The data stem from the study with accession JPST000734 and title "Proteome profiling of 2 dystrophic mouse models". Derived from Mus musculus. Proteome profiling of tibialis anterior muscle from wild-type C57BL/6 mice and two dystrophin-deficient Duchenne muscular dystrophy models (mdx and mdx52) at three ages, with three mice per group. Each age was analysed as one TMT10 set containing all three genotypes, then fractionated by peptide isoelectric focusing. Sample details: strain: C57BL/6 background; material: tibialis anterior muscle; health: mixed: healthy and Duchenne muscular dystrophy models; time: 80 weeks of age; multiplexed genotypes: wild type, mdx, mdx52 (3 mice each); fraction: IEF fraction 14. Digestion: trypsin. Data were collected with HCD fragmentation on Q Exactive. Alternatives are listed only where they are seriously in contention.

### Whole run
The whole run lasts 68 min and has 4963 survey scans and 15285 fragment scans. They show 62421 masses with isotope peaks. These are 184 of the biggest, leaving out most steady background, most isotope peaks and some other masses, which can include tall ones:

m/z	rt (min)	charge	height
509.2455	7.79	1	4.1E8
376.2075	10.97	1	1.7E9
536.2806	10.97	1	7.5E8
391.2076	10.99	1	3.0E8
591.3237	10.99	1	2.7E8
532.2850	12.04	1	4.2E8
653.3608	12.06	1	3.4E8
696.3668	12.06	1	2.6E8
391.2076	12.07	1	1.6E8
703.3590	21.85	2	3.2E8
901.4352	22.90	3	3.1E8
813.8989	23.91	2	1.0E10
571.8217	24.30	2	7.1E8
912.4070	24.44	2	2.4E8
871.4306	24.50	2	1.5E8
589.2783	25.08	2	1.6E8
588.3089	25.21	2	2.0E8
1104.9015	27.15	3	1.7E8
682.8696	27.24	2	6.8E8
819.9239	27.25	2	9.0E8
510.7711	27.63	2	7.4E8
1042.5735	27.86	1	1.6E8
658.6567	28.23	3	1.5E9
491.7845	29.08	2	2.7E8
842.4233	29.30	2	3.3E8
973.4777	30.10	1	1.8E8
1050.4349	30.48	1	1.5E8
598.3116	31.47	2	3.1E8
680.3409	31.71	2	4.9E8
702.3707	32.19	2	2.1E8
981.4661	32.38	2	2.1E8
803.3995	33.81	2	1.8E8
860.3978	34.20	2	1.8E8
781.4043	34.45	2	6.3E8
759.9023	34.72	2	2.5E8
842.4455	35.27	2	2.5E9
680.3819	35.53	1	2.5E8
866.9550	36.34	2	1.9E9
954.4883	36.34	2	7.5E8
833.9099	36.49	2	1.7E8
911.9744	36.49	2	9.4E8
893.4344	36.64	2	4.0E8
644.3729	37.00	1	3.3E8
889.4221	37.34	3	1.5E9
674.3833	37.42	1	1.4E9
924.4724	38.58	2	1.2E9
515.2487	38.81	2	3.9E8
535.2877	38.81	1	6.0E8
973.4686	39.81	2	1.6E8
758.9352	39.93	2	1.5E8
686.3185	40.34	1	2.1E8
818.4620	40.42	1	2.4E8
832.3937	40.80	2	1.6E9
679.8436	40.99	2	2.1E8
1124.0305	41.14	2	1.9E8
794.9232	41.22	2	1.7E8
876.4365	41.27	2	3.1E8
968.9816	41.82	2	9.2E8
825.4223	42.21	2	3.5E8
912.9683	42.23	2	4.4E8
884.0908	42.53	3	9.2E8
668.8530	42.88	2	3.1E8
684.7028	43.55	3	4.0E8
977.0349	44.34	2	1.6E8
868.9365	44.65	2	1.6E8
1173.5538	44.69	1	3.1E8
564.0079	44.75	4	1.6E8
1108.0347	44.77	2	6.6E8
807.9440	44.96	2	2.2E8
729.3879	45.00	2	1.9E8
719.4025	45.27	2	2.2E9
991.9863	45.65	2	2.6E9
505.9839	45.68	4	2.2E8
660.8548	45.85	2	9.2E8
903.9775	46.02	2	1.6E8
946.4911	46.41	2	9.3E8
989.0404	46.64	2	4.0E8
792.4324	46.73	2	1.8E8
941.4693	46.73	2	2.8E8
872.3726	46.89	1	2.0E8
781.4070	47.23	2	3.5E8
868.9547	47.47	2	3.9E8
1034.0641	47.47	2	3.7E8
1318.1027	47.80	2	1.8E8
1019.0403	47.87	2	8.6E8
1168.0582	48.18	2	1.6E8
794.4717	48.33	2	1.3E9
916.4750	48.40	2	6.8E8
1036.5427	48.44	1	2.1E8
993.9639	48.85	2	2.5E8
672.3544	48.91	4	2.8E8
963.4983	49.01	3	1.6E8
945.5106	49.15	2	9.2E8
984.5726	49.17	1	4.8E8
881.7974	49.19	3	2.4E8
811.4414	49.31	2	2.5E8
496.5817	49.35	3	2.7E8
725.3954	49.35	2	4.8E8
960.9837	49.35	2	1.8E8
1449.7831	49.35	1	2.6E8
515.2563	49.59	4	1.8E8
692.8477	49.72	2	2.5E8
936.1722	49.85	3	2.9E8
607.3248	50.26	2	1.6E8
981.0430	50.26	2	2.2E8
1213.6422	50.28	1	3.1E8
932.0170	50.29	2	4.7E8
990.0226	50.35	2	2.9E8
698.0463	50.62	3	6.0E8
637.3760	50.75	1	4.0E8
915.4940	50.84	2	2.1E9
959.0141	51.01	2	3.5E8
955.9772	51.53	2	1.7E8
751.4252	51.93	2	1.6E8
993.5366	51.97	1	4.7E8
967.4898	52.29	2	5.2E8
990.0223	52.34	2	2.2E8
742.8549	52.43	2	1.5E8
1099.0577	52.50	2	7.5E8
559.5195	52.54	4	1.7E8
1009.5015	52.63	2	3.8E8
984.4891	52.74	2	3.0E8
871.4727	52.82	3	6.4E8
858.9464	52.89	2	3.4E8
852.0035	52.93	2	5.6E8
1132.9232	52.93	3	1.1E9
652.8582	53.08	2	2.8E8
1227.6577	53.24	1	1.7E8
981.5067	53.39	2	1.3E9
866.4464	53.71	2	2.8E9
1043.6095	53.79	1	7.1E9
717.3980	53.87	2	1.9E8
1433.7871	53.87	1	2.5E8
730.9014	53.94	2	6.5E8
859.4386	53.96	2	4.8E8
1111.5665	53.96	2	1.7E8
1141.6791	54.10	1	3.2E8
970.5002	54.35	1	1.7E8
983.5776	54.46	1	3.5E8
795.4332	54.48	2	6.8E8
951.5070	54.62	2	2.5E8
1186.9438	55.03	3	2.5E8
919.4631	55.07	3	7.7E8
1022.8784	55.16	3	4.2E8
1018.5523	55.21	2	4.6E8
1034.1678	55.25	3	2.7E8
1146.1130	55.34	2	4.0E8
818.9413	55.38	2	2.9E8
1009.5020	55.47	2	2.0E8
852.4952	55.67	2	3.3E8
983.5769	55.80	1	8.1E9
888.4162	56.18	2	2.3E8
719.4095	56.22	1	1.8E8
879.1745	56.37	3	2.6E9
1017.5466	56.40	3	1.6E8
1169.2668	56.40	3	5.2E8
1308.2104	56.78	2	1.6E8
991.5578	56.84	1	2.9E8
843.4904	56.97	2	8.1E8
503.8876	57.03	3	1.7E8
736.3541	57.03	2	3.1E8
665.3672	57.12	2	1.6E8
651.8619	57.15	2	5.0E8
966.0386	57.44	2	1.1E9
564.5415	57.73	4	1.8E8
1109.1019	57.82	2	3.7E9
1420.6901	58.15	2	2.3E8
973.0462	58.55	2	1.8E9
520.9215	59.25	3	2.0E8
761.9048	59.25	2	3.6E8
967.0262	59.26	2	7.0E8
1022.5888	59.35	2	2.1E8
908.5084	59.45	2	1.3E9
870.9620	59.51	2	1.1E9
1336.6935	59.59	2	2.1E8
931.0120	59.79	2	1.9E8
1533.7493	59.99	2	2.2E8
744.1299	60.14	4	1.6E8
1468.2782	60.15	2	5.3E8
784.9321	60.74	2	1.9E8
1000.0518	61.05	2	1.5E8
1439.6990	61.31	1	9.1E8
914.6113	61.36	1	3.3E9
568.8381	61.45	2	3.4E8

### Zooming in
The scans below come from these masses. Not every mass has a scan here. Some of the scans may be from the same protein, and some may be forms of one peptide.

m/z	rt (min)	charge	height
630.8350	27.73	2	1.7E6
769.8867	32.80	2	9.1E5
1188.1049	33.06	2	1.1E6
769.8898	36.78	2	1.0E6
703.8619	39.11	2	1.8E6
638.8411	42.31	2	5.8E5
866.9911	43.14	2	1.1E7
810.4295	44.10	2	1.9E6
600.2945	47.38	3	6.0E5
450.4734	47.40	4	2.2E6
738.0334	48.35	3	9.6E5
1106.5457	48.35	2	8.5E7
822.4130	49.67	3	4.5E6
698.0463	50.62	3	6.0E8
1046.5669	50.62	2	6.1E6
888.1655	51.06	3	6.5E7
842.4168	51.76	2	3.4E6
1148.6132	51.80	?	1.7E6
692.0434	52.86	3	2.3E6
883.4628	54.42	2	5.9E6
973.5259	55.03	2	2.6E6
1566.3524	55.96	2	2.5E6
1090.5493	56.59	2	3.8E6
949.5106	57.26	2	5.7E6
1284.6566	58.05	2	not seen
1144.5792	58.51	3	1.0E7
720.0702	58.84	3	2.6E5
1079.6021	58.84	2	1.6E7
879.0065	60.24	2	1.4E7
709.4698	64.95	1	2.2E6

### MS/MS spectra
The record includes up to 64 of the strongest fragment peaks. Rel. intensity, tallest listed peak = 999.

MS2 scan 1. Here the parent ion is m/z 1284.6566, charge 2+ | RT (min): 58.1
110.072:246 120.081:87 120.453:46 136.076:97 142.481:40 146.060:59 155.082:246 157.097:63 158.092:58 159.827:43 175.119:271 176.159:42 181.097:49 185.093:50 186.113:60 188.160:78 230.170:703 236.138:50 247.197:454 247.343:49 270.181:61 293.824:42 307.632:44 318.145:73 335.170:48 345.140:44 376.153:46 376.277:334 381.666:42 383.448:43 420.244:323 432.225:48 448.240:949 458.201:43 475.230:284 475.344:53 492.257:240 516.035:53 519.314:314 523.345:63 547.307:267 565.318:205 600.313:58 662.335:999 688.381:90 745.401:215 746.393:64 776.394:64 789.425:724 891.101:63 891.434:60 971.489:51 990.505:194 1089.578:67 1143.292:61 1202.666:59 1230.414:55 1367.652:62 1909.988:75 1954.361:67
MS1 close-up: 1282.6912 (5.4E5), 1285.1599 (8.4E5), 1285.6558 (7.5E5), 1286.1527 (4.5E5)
Leading candidate: [TMT6plex]-W[Dioxidation]VDTQVVLAMPYDTPVPGYR (0.90)
Source protein: Glycogen phosphorylase, muscle form (Pygm, Q9WUB3)
Fragment matches:
136.076  immonium Y
155.082  int PG
158.092  y1-17
175.119  y1
230.170  cleaved tag
318.145  int PGY
345.140  int DTQ
376.153  int PYD
420.244  a1
448.240  b1
475.230  y4-17
492.257  y4
519.314  a2
547.307  b2
662.335  b3
688.381  y6
789.425  y7
891.434  b5
990.505  b6
1089.578  b7
1202.666  b8

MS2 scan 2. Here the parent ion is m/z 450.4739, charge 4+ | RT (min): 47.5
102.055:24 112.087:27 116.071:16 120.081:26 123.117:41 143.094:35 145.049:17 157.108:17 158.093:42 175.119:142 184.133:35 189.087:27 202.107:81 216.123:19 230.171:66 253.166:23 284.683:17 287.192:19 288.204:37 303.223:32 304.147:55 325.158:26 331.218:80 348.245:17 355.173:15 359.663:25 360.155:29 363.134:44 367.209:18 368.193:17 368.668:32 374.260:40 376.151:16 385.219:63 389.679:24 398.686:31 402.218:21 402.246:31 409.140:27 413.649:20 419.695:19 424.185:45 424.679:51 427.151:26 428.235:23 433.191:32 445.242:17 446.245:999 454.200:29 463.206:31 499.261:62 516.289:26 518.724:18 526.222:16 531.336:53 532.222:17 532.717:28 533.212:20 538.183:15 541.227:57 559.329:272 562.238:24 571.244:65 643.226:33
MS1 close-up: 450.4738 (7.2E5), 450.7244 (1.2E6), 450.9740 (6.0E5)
Leading candidate: [TMT6plex]-TDLVSEEELNNLR with a calcium ion in place of two protons (+37.947 Da) (unlocalised) (0.90)
Source protein: Zinc-regulated GTPase metalloprotein activator 1 (Zng1, Q8VEH6)
Fragment matches:
102.055  immonium E
112.087  immonium R-17
157.108  y1-18
158.093  y1-17
175.119  y1
230.171  cleaved tag
288.204  y2
303.223  a1
331.218  b1
385.219  y3-17
389.679  y6-18^2
398.686  y6^2
402.246  y3
428.235  b2-18
446.245  b2
454.200  y7-18^2
463.206  y7^2
499.261  y4-17
516.289  y4
518.724  y8-18^2
531.336  a3
559.329  b3
562.238  y9-18^2
571.244  y9^2

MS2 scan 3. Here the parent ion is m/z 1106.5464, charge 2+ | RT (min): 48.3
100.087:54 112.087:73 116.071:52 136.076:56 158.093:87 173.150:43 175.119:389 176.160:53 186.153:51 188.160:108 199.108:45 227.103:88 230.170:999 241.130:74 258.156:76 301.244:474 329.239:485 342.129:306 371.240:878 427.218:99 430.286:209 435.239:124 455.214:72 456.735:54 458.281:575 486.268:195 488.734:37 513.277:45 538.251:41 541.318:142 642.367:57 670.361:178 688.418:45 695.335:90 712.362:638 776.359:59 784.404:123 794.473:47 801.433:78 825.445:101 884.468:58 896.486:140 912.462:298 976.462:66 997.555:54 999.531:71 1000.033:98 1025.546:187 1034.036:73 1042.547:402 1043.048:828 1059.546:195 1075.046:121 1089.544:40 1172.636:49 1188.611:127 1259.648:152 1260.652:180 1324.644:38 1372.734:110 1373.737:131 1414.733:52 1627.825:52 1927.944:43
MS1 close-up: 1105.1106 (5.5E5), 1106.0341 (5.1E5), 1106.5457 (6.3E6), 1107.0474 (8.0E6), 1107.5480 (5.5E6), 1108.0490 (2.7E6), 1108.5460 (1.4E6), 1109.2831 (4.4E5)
Leading candidate: [TMT6plex]-VEM[Oxidation]ENQIYAIPEDIM[Oxidation]R (0.90)
Source protein: Hexokinase-2 (Hk2, O08528)
Fragment matches:
112.087  immonium R-17
136.076  immonium Y
158.093  y1-17
175.119  y1
230.170  cleaved tag
258.156  y2-64
301.244  a1
329.239  b1
342.129  int PED
371.240  y3-64
430.286  a2
435.239  y3
455.214  int IPED
458.281  b2
486.268  y4-64
541.318  b3-64
670.361  b4-64
712.362  y6-64
776.359  y6
784.404  b5-64
825.445  y7-64
896.486  y8-64
912.462  b6-64
976.462  b6
1025.546  b7-64
1059.546  y9-64
1089.544  b7
1172.636  y10-64
1188.611  b8-64
1259.648  b9-64
1260.652  b9-64+i
1372.734  b10-64
1373.737  b10-64+i
1414.733  y12-64

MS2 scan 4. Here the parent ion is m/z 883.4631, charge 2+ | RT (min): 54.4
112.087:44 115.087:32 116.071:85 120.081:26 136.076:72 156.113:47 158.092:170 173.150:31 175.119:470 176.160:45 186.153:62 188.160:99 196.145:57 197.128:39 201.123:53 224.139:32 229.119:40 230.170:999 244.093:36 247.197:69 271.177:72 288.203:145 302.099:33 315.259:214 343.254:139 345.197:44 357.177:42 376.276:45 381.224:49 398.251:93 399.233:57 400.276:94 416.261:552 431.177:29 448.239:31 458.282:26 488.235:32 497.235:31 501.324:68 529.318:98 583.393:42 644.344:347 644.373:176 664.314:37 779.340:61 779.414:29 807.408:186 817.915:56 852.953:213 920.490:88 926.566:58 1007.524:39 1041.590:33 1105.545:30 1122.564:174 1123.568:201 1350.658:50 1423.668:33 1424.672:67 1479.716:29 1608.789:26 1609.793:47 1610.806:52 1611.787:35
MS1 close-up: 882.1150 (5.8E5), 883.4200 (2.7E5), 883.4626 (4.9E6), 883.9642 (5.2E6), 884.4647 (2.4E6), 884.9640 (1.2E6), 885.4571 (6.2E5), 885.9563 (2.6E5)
Leading candidate: [TMT6plex]-IGEDYISDLDQLR (0.99)
Source protein: Glycogen phosphorylase, muscle form (Pygm, Q9WUB3)
Fragment matches:
112.087  immonium R-17
136.076  immonium Y
158.092  y1-17
175.119  y1
201.123  int IS
229.119  int DL
230.170  cleaved tag
244.093  int DQ
271.177  y2-17
288.203  y2
302.099  int GED
315.259  a1
343.254  b1
357.177  int LDQ
398.251  y3-18
399.233  y3-17
400.276  b2
416.261  y3
431.177  int SDLD
501.324  a3
529.318  b3
644.344  b4
644.373  y5
779.414  a5
807.408  b5
920.490  b6
1007.524  b7
1105.545  y9-17
1350.658  b10
1423.668  y12

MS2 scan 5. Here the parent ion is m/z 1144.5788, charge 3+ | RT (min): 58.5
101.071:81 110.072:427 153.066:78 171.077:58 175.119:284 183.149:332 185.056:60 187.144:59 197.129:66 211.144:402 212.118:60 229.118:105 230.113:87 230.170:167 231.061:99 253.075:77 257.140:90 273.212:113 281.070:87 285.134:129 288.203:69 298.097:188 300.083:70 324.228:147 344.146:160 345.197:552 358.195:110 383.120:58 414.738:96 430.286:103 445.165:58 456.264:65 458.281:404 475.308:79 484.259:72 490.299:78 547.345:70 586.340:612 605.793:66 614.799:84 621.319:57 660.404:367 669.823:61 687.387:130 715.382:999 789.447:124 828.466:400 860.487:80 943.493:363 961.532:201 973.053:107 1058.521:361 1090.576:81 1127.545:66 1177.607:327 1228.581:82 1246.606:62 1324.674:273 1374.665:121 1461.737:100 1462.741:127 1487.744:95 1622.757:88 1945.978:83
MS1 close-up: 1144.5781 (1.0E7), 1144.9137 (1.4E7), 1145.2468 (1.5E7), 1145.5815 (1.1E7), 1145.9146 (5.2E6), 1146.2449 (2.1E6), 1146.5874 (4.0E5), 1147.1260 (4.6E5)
Leading candidate: [TMT6plex]-DLQELDDSTQLPLLC[Carbamidomethyl]HFSETAEGLTTIR (0.99)
Source protein: ATP-binding cassette sub-family C member 9 (Abcc9, P70170)
Fragment matches:
101.071  immonium Q
110.072  immonium H
175.119  y1
183.149  int LP-28
211.144  int LP
229.118  int LD
230.113  int TQ
230.170  cleaved tag
231.061  int DD
257.140  int HF-28
285.134  int HF
288.203  y2
298.097  int C[Carbamidomethyl]H
324.228  int LPL
344.146  int LDD
345.197  b1
430.286  a2
445.165  int C[Carbamidomethyl]HF
458.281  b2
484.259  int PLLC[Carbamidomethyl]
490.299  y4
586.340  b3
621.319  int PLLC[Carbamidomethyl]H
660.404  y6
687.387  a4
715.382  b4
789.447  y7
828.466  b5
860.487  y8
943.493  b6
961.532  y9
1058.521  b7
1090.576  y10
1127.545  b8-18
1177.607  y11
1228.581  b9-18
1246.606  b9
1324.674  y12
1374.665  b10
1461.737  y13
1462.741  y13+i
1487.744  b11

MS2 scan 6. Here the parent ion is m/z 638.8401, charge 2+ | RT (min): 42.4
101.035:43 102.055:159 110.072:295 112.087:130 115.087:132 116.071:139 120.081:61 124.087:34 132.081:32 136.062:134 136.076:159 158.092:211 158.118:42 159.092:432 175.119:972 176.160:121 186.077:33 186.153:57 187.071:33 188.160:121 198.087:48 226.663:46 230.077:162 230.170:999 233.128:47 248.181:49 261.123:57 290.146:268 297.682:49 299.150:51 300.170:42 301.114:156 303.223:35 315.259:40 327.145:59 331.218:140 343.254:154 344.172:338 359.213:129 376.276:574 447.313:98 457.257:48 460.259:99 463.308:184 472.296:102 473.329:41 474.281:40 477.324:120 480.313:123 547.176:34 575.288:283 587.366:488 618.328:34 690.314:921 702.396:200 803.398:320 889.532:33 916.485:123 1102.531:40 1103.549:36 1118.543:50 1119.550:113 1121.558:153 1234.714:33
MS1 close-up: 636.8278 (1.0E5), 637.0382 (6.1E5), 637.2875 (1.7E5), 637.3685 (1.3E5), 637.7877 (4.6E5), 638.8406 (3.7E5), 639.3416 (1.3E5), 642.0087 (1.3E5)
Leading candidate: [TMT6plex]-TEDDIIWR (0.99)
Source protein: Cytochrome b5 reductase 4 (Cyb5r4, Q3TDX8)
Fragment matches:
102.055  immonium E
112.087  immonium R-17
158.092  y1-17
159.092  immonium W
175.119  y1
230.170  cleaved tag
300.170  int IW
303.223  a1
331.218  b1
344.172  y2-17
457.257  y3-17
460.259  b2
474.281  y3
575.288  b3
587.366  y4
690.314  b4
702.396  y5
803.398  b5
916.485  b6

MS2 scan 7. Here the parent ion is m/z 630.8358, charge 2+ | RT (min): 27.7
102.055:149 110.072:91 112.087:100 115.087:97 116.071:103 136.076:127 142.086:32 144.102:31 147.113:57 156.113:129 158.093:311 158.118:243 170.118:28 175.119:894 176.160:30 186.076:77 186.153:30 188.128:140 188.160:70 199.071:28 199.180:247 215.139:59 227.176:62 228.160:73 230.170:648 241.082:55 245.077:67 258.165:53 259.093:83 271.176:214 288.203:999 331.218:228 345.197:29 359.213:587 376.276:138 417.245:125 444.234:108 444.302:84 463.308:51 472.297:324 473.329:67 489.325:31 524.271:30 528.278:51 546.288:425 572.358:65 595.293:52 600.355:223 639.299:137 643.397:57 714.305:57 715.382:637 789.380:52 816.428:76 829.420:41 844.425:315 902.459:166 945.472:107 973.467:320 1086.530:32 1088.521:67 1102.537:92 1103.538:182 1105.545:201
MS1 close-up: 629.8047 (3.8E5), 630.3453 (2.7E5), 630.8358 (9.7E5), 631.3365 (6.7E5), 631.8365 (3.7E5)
Leading candidate: [TMT6plex]-EIQDEELR (0.99)
Source protein: AP-5 complex subunit zeta-1 (Ap5z1, Q3U829)
Fragment matches:
102.055  immonium E
112.087  immonium R-17
158.093  y1-17
175.119  y1
230.170  cleaved tag
241.082  int EE-18
245.077  int DE
259.093  int EE
271.176  y2-17
288.203  y2
331.218  a1
359.213  b1
417.245  y3
444.302  a2
472.297  b2
528.278  y4-18
546.288  y4
572.358  a3
600.355  b3
715.382  b4
789.380  y6
816.428  a5
844.425  b5
902.459  y7
945.472  a6
973.467  b6

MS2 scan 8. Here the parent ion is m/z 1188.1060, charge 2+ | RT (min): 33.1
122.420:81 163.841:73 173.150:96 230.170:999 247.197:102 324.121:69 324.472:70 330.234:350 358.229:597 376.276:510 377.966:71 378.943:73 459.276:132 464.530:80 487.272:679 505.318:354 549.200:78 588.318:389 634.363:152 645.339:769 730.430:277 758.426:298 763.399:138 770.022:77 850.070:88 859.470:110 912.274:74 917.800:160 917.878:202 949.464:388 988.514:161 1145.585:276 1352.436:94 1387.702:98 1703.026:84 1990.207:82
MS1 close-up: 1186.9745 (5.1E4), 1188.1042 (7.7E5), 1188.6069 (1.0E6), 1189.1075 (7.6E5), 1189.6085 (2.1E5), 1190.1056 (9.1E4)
Leading candidate: [TMT6plex]-QETGITEGQGPVGEEEEK[TMT6plex] (0.99)
Source protein: Density-regulated protein (Denr, Q9CQJ6)
Fragment matches:
230.170  cleaved tag
330.234  a1
358.229  b1
376.276  y1
459.276  a2
487.272  b2
505.318  y2
588.318  b3
634.363  y3
645.339  b4
730.430  a5
758.426  b5
763.399  y4
859.470  b6
949.464  y6
988.514  b7
1145.585  y8
1387.702  y11

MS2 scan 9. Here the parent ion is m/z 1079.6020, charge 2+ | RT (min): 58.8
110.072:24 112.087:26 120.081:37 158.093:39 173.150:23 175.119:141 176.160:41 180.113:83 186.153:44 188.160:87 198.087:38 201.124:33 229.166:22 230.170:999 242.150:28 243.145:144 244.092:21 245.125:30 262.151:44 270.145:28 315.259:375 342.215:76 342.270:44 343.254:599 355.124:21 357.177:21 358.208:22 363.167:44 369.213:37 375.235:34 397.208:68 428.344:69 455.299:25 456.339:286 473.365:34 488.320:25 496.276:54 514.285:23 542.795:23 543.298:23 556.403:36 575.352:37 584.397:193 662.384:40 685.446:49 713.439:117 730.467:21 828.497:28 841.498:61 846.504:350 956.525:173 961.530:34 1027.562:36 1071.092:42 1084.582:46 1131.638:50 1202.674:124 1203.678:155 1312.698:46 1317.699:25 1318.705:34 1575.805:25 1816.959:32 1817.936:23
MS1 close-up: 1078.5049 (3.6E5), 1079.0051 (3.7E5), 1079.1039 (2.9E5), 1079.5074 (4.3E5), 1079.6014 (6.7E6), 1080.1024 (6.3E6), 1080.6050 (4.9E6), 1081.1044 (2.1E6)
Leading candidate: [TMT6plex]-IIQEQDAGLDALSSIISR (0.99)
Source protein: Syntaxin-8 (Stx8, O88983)
Fragment matches:
112.087  immonium R-17
158.093  y1-17
175.119  y1
201.124  int LS
230.170  cleaved tag
242.150  int IQ
244.092  int QD
245.125  y2-17
262.151  y2
315.259  a1
343.254  b1
357.177  int DAGL
358.208  y3-17
375.235  y3
428.344  a2
456.339  b2
488.320  y4
556.403  a3
575.352  y5
584.397  b3
662.384  y6
685.446  a4
713.439  b4
828.497  y8-18
841.498  b5
846.504  y8
956.525  b6
961.530  y9
1027.562  b7
1071.092  parent-17^2
1084.582  b8
1131.638  y11
1202.674  y12
1203.678  y12+i
1312.698  b10
1317.699  y13
1318.705  y13+i

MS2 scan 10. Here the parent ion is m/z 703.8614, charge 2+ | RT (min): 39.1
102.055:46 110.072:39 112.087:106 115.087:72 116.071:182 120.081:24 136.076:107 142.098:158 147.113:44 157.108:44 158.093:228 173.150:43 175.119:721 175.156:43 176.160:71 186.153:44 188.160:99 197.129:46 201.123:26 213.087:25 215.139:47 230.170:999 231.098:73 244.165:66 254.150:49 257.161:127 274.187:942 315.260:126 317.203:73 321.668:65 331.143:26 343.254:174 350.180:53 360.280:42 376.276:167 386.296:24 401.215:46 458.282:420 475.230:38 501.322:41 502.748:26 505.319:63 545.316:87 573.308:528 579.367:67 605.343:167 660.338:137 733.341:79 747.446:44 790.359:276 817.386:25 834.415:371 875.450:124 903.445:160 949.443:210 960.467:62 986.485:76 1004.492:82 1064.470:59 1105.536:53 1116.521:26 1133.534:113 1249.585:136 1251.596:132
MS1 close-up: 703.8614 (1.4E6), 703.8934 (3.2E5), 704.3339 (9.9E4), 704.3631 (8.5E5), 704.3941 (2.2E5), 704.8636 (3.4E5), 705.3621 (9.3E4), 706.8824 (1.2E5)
Leading candidate: [TMT6plex]-LDDC[Carbamidomethyl]GLTEVR (0.99)
Source protein: Ribonuclease inhibitor (Rnh1, Q91VI7)
Fragment matches:
102.055  immonium E
112.087  immonium R-17
157.108  y1-18
158.093  y1-17
175.119  y1
197.129  int LT-18
213.087  int TE-18
215.139  int LT
230.170  cleaved tag
231.098  int TE
257.161  y2-17
274.187  y2
315.260  a1
331.143  int C[Carbamidomethyl]GL
343.254  b1
458.282  b2
545.316  a3
573.308  b3
733.341  b4
790.359  b5
817.386  y7-17
834.415  y7
875.450  a6
903.445  b6
949.443  y8
986.485  b7-18
1004.492  b7
1064.470  y9
1105.536  a8
1133.534  b8

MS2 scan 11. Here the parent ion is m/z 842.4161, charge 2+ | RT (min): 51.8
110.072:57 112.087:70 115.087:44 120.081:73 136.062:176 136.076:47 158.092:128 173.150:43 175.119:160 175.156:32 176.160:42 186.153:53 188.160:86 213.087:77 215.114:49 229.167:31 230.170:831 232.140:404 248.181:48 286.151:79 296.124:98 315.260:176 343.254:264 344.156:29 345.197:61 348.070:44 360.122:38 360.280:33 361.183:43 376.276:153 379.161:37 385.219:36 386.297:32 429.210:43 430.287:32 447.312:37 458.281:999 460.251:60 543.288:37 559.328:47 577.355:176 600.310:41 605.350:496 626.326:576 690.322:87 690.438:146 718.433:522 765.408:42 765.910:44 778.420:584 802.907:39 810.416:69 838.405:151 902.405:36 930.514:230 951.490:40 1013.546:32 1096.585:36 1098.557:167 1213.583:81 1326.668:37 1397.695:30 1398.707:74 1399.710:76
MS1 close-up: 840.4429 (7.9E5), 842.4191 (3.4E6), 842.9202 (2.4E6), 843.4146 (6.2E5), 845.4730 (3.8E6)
Leading candidate: [TMT6plex]-LDFLPDM[Oxidation]M[Oxidation]VEGR (0.99)
Source protein: CUGBP, Elav-like family member 2 (Celf2, A0AAA9WVX7)
Fragment matches:
112.087  immonium R-17
120.081  immonium F
158.092  y1-17
175.119  y1
213.087  int PD
215.114  y2-17
230.170  cleaved tag
232.140  y2
315.260  a1
343.254  b1
344.156  y3-17
360.122  int PDM[Oxidation]
361.183  y3
430.287  a2
458.281  b2
460.251  y4
543.288  y5-64
577.355  a3
605.350  b3
690.322  y6-64
690.438  a4
718.433  b4
810.416  parent-64^2
902.405  y8-64
930.514  b6
1013.546  b7-64

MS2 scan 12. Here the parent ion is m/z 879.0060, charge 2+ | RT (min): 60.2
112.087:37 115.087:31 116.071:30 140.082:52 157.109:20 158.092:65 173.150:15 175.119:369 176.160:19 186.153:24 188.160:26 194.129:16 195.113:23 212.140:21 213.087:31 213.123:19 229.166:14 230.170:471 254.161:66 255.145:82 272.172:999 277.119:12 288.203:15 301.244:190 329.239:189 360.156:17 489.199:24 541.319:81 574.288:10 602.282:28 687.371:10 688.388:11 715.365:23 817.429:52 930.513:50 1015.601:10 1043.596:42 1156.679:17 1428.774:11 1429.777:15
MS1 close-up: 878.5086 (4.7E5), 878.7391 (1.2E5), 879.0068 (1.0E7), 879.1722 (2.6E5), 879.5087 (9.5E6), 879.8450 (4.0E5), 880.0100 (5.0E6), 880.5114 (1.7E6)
Leading candidate: [TMT6plex]-VPDFELLLLTDPR (0.99)
Source protein: Myozenin-2 (Myoz2, Q9JJW5)
Fragment matches:
112.087  immonium R-17
157.109  y1-18
158.092  y1-17
175.119  y1
213.087  int PD
230.170  cleaved tag
254.161  y2-18
255.145  y2-17
272.172  y2
277.119  int FE
301.244  a1
329.239  b1
360.156  int PDF
489.199  int PDFE
541.319  b3
602.282  int PDFEL
688.388  b4
715.365  int PDFELL
817.429  b5
930.513  b6
1015.601  a7
1043.596  b7
1156.679  b8
1428.774  y12
1429.777  y12+i

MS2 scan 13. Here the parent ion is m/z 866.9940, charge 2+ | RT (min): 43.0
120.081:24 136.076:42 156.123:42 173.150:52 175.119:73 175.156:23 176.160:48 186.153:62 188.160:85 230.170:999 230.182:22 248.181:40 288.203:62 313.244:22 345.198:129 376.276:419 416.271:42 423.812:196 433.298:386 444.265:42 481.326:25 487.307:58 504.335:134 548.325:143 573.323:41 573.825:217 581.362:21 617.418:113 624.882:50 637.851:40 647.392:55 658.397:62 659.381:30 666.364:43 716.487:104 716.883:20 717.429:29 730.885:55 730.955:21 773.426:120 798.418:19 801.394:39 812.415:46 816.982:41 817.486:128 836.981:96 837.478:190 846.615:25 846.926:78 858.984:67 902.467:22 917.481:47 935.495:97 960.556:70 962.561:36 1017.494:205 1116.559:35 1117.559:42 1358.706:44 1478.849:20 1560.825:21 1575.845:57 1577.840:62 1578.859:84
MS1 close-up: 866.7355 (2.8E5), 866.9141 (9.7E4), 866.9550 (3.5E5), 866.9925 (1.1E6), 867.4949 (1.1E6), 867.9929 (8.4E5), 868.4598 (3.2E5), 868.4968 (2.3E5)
Leading candidate: [TMT6plex]-SLK[Succinyl]DEDVLQK[TMT6plex] (0.85); else other (0.15)
Source protein: Very-long-chain enoyl-CoA reductase (Tecr, Q9CY27)
Fragment matches:
230.170  cleaved tag
376.276  y1
487.307  y2-17
504.335  y2
617.418  y3
658.397  b3
716.487  y4
773.426  b4
902.467  b5
960.556  y6
1017.494  b6
1116.559  b7
1117.559  b7+i

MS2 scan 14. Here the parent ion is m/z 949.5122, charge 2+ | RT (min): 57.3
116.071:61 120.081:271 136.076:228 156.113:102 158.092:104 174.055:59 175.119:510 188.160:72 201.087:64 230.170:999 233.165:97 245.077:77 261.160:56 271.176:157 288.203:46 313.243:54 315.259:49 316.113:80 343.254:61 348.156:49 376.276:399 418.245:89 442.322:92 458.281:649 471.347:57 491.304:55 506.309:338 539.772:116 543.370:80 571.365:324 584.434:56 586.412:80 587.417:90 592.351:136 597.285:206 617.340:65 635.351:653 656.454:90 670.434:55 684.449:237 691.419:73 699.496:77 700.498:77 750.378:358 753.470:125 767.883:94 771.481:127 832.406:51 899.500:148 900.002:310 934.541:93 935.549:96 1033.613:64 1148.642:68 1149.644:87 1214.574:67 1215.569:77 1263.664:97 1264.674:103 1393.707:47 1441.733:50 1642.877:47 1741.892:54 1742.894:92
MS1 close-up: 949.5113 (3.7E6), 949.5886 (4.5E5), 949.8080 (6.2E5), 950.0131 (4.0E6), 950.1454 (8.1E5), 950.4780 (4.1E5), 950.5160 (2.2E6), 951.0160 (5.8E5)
Leading candidate: [TMT6plex]-K[Succinyl]LLSYVDDEAFIR (0.90)
Source protein: Glycogen phosphorylase, muscle form (Pygm, Q9WUB3)
Fragment matches:
120.081  immonium F
136.076  immonium Y
158.092  y1-17
175.119  y1
201.087  int EA
230.170  cleaved tag
233.165  int FI-28
245.077  int DE
261.160  int FI
271.176  y2-17
288.203  y2
316.113  int DEA
348.156  int EAF
418.245  y3-17
458.281  b1
506.309  y4
543.370  a2
571.365  b2
617.340  y5-18
635.351  y5
656.454  a3
684.449  b3
750.378  y6
753.470  b4-18
771.481  b4
934.541  b5
935.549  b5+i
1033.613  b6
1148.642  b7
1149.644  b7+i
1214.574  y10
1215.569  y10+i
1263.664  b8
1264.674  b8+i

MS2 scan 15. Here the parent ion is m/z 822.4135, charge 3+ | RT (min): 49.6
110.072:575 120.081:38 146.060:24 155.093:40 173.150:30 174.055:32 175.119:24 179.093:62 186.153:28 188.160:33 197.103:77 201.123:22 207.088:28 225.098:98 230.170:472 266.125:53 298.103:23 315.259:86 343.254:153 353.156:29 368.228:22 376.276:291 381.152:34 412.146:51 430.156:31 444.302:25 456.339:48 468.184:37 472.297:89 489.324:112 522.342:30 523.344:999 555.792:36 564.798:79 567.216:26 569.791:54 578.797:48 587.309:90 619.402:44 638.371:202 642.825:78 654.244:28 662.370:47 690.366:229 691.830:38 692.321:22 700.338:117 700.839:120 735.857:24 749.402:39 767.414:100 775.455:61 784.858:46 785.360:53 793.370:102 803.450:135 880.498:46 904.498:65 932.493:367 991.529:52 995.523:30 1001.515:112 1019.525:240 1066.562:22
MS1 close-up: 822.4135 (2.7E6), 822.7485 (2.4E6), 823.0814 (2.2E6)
Leading candidate: [TMT6plex]-IEW[Dioxidation]LESHQDADIEDFK[TMT6plex] (0.90)
Source protein: Endoplasmic reticulum chaperone BiP (Hspa5, P20029)
Fragment matches:
110.072  immonium H
120.081  immonium F
197.103  int SH-28
207.088  int SH-18
225.098  int SH
230.170  cleaved tag
266.125  int HQ
315.259  a1
343.254  b1
353.156  int SHQ
376.276  y1
381.152  int HQD
430.156  int QDAD
444.302  a2
468.184  int SHQD
472.297  b2
523.344  y2
569.791  b7-18^2
578.797  b7^2
638.371  y3
642.825  b8^2
662.370  a3
690.366  b3
691.830  b9-17^2
700.338  b9^2
700.839  b9^2+i
735.857  b10^2
749.402  y4-18
767.414  y4
775.455  a4
784.858  b11-17^2
785.360  b11-17^2+i
793.370  b11^2
803.450  b4
880.498  y5
904.498  a5
932.493  b5
991.529  a6
995.523  y6
1001.515  b6-18
1019.525  b6
1066.562  y7

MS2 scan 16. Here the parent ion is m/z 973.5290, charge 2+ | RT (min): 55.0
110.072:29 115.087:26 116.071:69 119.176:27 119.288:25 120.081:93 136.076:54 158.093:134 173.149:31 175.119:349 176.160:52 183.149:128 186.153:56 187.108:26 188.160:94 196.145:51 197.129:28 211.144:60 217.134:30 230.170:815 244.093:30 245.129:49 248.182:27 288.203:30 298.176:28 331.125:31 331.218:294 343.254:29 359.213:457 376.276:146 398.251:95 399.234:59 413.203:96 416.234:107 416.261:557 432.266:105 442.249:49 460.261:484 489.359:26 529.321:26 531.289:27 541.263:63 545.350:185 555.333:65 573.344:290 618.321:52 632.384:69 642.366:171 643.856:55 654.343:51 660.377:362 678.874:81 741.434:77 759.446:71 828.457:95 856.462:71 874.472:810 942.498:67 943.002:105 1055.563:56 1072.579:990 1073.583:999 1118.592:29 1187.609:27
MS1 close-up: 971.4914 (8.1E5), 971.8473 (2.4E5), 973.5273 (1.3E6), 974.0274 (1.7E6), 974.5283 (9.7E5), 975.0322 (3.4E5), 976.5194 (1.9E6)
Leading candidate: [TMT6plex]-ETLSVDPFPLSDQIR (0.99)
Source protein: Protein transport protein Sec16A (Sec16a, E9QAT4)
Fragment matches:
120.081  immonium F
158.093  y1-17
175.119  y1
183.149  int PL-28
187.108  int SV
211.144  int PL
217.134  int PF-28
230.170  cleaved tag
244.093  int DQ
245.129  int PF
288.203  y2
298.176  int PLS
331.125  int SDQ
331.218  a1
359.213  b1
398.251  y3-18
399.234  y3-17
413.203  int PLSD
416.261  y3
432.266  a2
442.249  b2-18
460.261  b2
531.289  y4
541.263  int PLSDQ
545.350  a3
555.333  b3-18
573.344  b3
618.321  y5
632.384  a4
642.366  b4-18
654.343  int PLSDQI
660.377  b4
741.434  b5-18
759.446  b5
828.457  y7
856.462  b6-18
874.472  b6
1072.579  y9
1073.583  y9+i
1118.592  b8
1187.609  y10

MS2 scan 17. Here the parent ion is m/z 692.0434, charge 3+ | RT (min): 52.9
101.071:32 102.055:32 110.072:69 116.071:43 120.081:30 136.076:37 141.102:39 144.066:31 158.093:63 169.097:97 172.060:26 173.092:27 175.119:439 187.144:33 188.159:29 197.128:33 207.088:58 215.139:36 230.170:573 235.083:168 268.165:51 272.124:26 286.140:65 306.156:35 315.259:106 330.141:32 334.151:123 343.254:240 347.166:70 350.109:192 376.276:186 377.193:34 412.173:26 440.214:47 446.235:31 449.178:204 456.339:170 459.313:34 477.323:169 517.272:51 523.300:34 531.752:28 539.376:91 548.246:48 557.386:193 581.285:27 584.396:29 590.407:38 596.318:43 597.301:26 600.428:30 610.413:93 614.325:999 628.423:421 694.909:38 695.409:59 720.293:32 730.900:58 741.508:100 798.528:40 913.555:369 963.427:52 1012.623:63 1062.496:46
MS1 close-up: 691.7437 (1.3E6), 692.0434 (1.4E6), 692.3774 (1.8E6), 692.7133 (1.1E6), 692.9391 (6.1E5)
Leading candidate: [TMT6plex]-LITAIGDVVN[Ammonia-loss]HDPAVGDR (0.70); else other (0.30)
Source protein: Glycogen phosphorylase, muscle form (Pygm, Q9WUB3), if the peptide is right
Fragment matches:
110.072  immonium H
141.102  int PA-28
158.093  y1-17
169.097  int PA
173.092  int TA
175.119  y1
187.144  int IT-28
197.128  int IT-18
207.088  int N[Ammonia-loss]H-28
215.139  int IT
230.170  cleaved tag
235.083  int N[Ammonia-loss]H
268.165  int PAV
272.124  int GDV
286.140  int IGD
315.259  a1
330.141  y3-17
334.151  int VN[Ammonia-loss]H
343.254  b1
347.166  y3
350.109  int N[Ammonia-loss]HD
440.214  int PAVGD
446.235  y4
449.178  int VN[Ammonia-loss]HD
456.339  b2
517.272  y5
531.752  y10^2
539.376  b3-18
557.386  b3
581.285  y11^2
596.318  y6-18
597.301  y6-17
600.428  a4
610.413  b4-18
614.325  y6
628.423  b4
730.900  b12^2
741.508  b5
798.528  b6
913.555  b7
963.427  y9
1012.623  b8
1062.496  y10

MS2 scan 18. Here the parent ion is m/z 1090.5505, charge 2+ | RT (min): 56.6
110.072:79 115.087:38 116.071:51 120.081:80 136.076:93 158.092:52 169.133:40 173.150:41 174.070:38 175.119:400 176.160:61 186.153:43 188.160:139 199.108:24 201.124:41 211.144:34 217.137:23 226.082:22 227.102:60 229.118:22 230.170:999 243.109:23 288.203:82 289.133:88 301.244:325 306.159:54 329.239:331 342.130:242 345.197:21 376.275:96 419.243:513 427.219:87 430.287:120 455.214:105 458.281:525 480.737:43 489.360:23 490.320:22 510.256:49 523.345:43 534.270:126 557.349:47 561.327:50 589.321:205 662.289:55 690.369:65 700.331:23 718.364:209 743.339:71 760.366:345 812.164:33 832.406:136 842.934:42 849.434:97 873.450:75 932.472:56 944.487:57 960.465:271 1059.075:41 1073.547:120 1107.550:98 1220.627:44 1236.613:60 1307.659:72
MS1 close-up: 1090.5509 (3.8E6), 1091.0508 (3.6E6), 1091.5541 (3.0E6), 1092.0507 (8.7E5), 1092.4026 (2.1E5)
Against scan 3, this peptide measures about 31.99 Da lighter. The peaks in common include that scan's b1, b2 and y1.
Leading candidate: [TMT6plex]-VEMENQIYAIPEDIMR (0.99)
Source protein: Hexokinase-2 (Hk2, O08528)
Fragment matches:
136.076  immonium Y
158.092  y1-17
175.119  y1
199.108  int PE-28
201.124  int DI-28
211.144  int IP
227.102  int PE
229.118  int DI
230.170  cleaved tag
243.109  int NQ
289.133  y2-17
301.244  a1
306.159  y2
329.239  b1
342.130  int PED
419.243  y3
430.287  a2
455.214  int IPED
458.281  b2
534.270  y4
561.327  a3
589.321  b3
690.369  a4
718.364  b4
743.339  y6-17
760.366  y6
832.406  b5
873.450  y7
932.472  a6
944.487  y8
960.465  b6
1073.547  b7
1107.550  y9
1220.627  y10
1236.613  b8
1307.659  b9

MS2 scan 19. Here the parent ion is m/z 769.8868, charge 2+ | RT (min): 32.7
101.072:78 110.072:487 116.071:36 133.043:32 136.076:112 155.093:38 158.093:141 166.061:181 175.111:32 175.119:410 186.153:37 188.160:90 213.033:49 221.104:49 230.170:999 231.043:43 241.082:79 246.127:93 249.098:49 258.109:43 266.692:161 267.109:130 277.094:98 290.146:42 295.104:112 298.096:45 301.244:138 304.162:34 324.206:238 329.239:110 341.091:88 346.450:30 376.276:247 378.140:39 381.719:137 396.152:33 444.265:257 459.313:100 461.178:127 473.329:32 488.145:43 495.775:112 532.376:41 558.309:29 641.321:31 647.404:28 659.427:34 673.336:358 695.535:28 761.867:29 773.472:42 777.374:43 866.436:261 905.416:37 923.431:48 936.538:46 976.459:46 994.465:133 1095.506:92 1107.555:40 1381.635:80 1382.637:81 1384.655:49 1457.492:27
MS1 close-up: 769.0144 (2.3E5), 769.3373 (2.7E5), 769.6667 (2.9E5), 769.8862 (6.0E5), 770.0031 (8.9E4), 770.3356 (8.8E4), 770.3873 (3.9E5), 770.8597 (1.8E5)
Leading candidate: [TMT6plex]-VDNDYSALQER (0.99)
Source protein: Unconventional prefoldin RPB5 interactor (Uri1, Q3TLD5)
Fragment matches:
101.072  immonium Q
136.076  immonium Y
158.093  y1-17
175.119  y1
230.170  cleaved tag
301.244  a1
304.162  y2
329.239  b1
444.265  b2
558.309  b3
673.336  b4
866.436  y7
905.416  b6-18
923.431  b6
976.459  b7-18
994.465  b7
1095.506  y9
1107.555  b8

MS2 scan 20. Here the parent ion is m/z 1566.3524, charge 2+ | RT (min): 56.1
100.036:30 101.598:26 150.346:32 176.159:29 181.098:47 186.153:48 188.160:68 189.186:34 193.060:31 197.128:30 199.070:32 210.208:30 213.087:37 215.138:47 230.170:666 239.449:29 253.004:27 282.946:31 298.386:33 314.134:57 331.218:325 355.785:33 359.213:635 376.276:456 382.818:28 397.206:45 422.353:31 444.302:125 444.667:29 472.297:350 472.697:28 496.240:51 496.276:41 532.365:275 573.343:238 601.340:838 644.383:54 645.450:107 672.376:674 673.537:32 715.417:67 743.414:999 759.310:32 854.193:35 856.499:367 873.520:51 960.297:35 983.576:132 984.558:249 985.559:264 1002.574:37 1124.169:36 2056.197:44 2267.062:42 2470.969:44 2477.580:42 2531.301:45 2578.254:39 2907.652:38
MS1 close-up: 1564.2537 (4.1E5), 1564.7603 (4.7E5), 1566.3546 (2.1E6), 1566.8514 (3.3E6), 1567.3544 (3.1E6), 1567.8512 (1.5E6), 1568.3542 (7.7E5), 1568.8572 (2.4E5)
Leading candidate: [TMT6plex]-ELEAAIQPDTSLVSVM[Oxidation]TVNNEIGVK[TMT6plex] (0.90)
Source protein: Cysteine desulfurase (Nfs1, Q9Z1J3)
Fragment matches:
213.087  int PD
230.170  cleaved tag
314.134  int PDT
331.218  a1
359.213  b1
376.276  y1
444.302  a2
472.297  b2
532.365  y3
573.343  a3
601.340  b3
644.383  a4
645.450  y4
672.376  b4
715.417  a5
743.414  b5
856.499  b6
984.558  b7
985.559  y7-17
1002.574  y7

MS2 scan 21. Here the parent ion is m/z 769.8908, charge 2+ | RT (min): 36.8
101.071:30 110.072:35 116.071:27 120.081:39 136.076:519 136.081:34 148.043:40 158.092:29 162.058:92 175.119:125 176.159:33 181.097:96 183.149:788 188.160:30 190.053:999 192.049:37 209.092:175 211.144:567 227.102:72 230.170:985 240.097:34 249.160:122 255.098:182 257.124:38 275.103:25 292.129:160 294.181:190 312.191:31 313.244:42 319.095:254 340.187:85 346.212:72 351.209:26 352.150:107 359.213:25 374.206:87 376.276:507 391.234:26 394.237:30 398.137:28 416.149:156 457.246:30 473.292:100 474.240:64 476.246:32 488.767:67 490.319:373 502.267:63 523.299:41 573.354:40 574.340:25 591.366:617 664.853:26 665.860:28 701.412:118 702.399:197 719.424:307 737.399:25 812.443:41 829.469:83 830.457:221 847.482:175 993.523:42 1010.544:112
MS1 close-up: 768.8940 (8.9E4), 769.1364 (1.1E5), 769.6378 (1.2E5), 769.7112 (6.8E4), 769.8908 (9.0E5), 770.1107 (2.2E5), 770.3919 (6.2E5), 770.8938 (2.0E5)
Leading candidate: [Acetyl]-M[Oxidation]EPLYQQTNK[TMT6plex] (0.99)
Source protein: Golgi SNAP receptor complex member 2 (Gosr2, O35166)
Fragment matches:
101.071  immonium Q
136.076  immonium Y
162.058  a1
183.149  int PL-28
190.053  b1
209.092  int EP-18
211.144  int PL
227.102  int EP
230.170  cleaved tag
255.098  b2-64
257.124  int QQ
292.129  int YQ
319.095  b2
340.187  int EPL
352.150  b3-64
374.206  int PLY
376.276  y1
398.137  b3-18
416.149  b3
473.292  y2-17
490.319  y2
502.267  int PLYQ
573.354  y3-18
574.340  y3-17
591.366  y3
701.412  y4-18
702.399  y4-17
719.424  y4
829.469  y5-18
830.457  y5-17
847.482  y5
993.523  y6-17
1010.544  y6

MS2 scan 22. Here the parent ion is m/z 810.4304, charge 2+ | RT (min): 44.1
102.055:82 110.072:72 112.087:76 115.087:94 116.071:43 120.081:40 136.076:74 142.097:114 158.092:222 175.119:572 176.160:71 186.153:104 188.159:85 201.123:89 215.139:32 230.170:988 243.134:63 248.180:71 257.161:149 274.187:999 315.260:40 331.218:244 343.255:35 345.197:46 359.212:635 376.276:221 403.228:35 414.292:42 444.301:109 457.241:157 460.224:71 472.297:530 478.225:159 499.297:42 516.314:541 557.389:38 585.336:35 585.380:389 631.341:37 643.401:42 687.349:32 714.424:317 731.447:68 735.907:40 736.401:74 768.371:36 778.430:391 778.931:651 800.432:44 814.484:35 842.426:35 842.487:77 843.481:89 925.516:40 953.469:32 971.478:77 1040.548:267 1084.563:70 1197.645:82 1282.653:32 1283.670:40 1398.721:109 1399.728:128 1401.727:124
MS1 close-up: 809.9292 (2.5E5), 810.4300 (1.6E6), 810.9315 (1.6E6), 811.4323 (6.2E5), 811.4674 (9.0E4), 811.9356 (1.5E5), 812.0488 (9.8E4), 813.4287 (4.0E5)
Leading candidate: [TMT6plex]-ELLEQM[Oxidation]DLEVR (0.99)
Source protein: Vesicle transport through interaction with t-SNAREs homolog 1A (Vti1a, O89116)
Fragment matches:
102.055  immonium E
112.087  immonium R-17
158.092  y1-17
175.119  y1
215.139  int LE-28
230.170  cleaved tag
243.134  int LE
257.161  y2-17
274.187  y2
331.218  a1
359.212  b1
403.228  y3
444.301  a2
472.297  b2
516.314  y4
557.389  a3
585.380  b3
631.341  y5
714.424  b4
778.430  parent-64^2
778.931  parent-64^2+i
814.484  a5
842.487  b5
925.516  b6-64
971.478  y8-64
1040.548  b7-64
1084.563  y9-64
1197.645  y10-64

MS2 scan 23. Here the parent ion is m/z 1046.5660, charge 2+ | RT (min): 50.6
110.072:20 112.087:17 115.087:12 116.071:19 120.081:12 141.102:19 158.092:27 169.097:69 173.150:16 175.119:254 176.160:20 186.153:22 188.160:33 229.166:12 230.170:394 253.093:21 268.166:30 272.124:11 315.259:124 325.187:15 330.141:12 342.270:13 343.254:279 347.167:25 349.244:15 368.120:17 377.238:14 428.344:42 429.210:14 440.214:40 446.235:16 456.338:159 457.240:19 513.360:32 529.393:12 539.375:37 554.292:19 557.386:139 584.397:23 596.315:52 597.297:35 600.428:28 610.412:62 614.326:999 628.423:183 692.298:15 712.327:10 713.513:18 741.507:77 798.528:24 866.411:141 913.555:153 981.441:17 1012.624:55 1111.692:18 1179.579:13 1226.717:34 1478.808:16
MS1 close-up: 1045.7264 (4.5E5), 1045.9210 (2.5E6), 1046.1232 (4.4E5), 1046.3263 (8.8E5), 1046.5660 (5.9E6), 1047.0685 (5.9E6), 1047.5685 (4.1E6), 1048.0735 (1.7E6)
Leading candidate: [TMT6plex]-LITAIGDVVN[Deamidated]HDPAVGDR (0.99)
Source protein: Glycogen phosphorylase, muscle form (Pygm, Q9WUB3)
Fragment matches:
110.072  immonium H
112.087  immonium R-17
141.102  int PA-28
158.092  y1-17
169.097  int PA
175.119  y1
230.170  cleaved tag
253.093  int N[Deamidated]H
268.166  int PAV
272.124  int GDV
315.259  a1
325.187  int PAVG
330.141  y3-17
343.254  b1
347.167  y3
368.120  int N[Deamidated]HD
428.344  a2
429.210  y4-17
440.214  int PAVGD
446.235  y4
456.338  b2
529.393  a3
539.375  b3-18
557.386  b3
596.315  y6-18
597.297  y6-17
600.428  a4
610.412  b4-18
614.326  y6
628.423  b4
712.327  y7-17
713.513  a5
741.507  b5
798.528  b6
866.411  y8
913.555  b7
981.441  y9
1012.624  b8
1111.692  b9
1179.579  y11
1226.717  b10
1478.808  b12

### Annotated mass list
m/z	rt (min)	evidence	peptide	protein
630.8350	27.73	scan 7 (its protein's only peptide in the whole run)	[TMT6plex]-EIQDEELR	Ap5z1 (rests on one peptide)
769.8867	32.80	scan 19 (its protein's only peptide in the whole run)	[TMT6plex]-VDNDYSALQER	Uri1 (rests on one peptide)
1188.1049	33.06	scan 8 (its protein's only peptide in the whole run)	[TMT6plex]-QETGITEGQGPVGEEEEK[TMT6plex]	Denr (rests on one peptide)
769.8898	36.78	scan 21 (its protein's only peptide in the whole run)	[Acetyl]-M[Oxidation]EPLYQQTNK[TMT6plex]	Gosr2 (rests on one peptide)
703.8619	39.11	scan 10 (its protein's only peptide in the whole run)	[TMT6plex]-LDDC[Carbamidomethyl]GLTEVR	Rnh1 (rests on one peptide)
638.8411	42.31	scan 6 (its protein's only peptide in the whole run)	[TMT6plex]-TEDDIIWR	Cyb5r4 (rests on one peptide)
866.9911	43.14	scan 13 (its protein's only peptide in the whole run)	[TMT6plex]-SLK[Succinyl]DEDVLQK[TMT6plex]	Tecr (rests on one peptide)
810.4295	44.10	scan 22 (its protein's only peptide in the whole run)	[TMT6plex]-ELLEQM[Oxidation]DLEVR	Vti1a (rests on one peptide)
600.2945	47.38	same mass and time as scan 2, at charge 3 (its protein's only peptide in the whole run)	[TMT6plex]-TDLVSEEELNNLR plus a calcium ion in place of two protons (+37.947 Da), site not determined	Zng1 (rests on one peptide)
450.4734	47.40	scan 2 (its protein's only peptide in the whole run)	[TMT6plex]-TDLVSEEELNNLR, carrying a calcium ion in place of two protons (+37.947 Da) at an undetermined site	Zng1 (rests on one peptide)
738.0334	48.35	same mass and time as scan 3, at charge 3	[TMT6plex]-VEM[Oxidation]ENQIYAIPEDIM[Oxidation]R	Hk2
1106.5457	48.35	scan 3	[TMT6plex]-VEM[Oxidation]ENQIYAIPEDIM[Oxidation]R	Hk2
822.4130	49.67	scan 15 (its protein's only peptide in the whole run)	[TMT6plex]-IEW[Dioxidation]LESHQDADIEDFK[TMT6plex]	Hspa5 (rests on one peptide)
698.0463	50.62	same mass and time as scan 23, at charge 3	[TMT6plex]-LITAIGDVVN[Deamidated]HDPAVGDR	Pygm
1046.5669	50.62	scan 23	[TMT6plex]-LITAIGDVVN[Deamidated]HDPAVGDR	Pygm
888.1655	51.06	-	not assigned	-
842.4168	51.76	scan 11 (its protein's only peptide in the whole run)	[TMT6plex]-LDFLPDM[Oxidation]M[Oxidation]VEGR	Celf2 (rests on one peptide)
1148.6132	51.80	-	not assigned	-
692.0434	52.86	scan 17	[TMT6plex]-LITAIGDVVN[Ammonia-loss]HDPAVGDR (uncertain)	Pygm, if the peptide is right
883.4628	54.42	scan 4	[TMT6plex]-IGEDYISDLDQLR	Pygm
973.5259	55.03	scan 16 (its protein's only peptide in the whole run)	[TMT6plex]-ETLSVDPFPLSDQIR	Sec16a (rests on one peptide)
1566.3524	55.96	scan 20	[TMT6plex]-ELEAAIQPDTSLVSVM[Oxidation]TVNNEIGVK[TMT6plex]	Nfs1
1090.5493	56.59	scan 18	[TMT6plex]-VEMENQIYAIPEDIMR	Hk2
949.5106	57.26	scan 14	[TMT6plex]-K[Succinyl]LLSYVDDEAFIR	Pygm
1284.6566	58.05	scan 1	[TMT6plex]-W[Dioxidation]VDTQVVLAMPYDTPVPGYR	Pygm
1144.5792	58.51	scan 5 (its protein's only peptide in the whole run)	[TMT6plex]-DLQELDDSTQLPLLC[Carbamidomethyl]HFSETAEGLTTIR	Abcc9 (rests on one peptide)
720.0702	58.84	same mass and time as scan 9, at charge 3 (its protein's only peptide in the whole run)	[TMT6plex]-IIQEQDAGLDALSSIISR	Stx8 (rests on one peptide)
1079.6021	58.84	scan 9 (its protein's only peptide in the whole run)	[TMT6plex]-IIQEQDAGLDALSSIISR	Stx8 (rests on one peptide)
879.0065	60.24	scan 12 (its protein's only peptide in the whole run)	[TMT6plex]-VPDFELLLLTDPR	Myoz2 (rests on one peptide)
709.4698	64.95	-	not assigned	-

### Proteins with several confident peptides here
- Scans 1, 4, 14 and 23: 4 peptides of Glycogen phosphorylase, muscle form (Pygm, Q9WUB3). These scans cover residues 216-235, 508-533 and 623-640 of its 842 residues. Scan 17 may belong here too.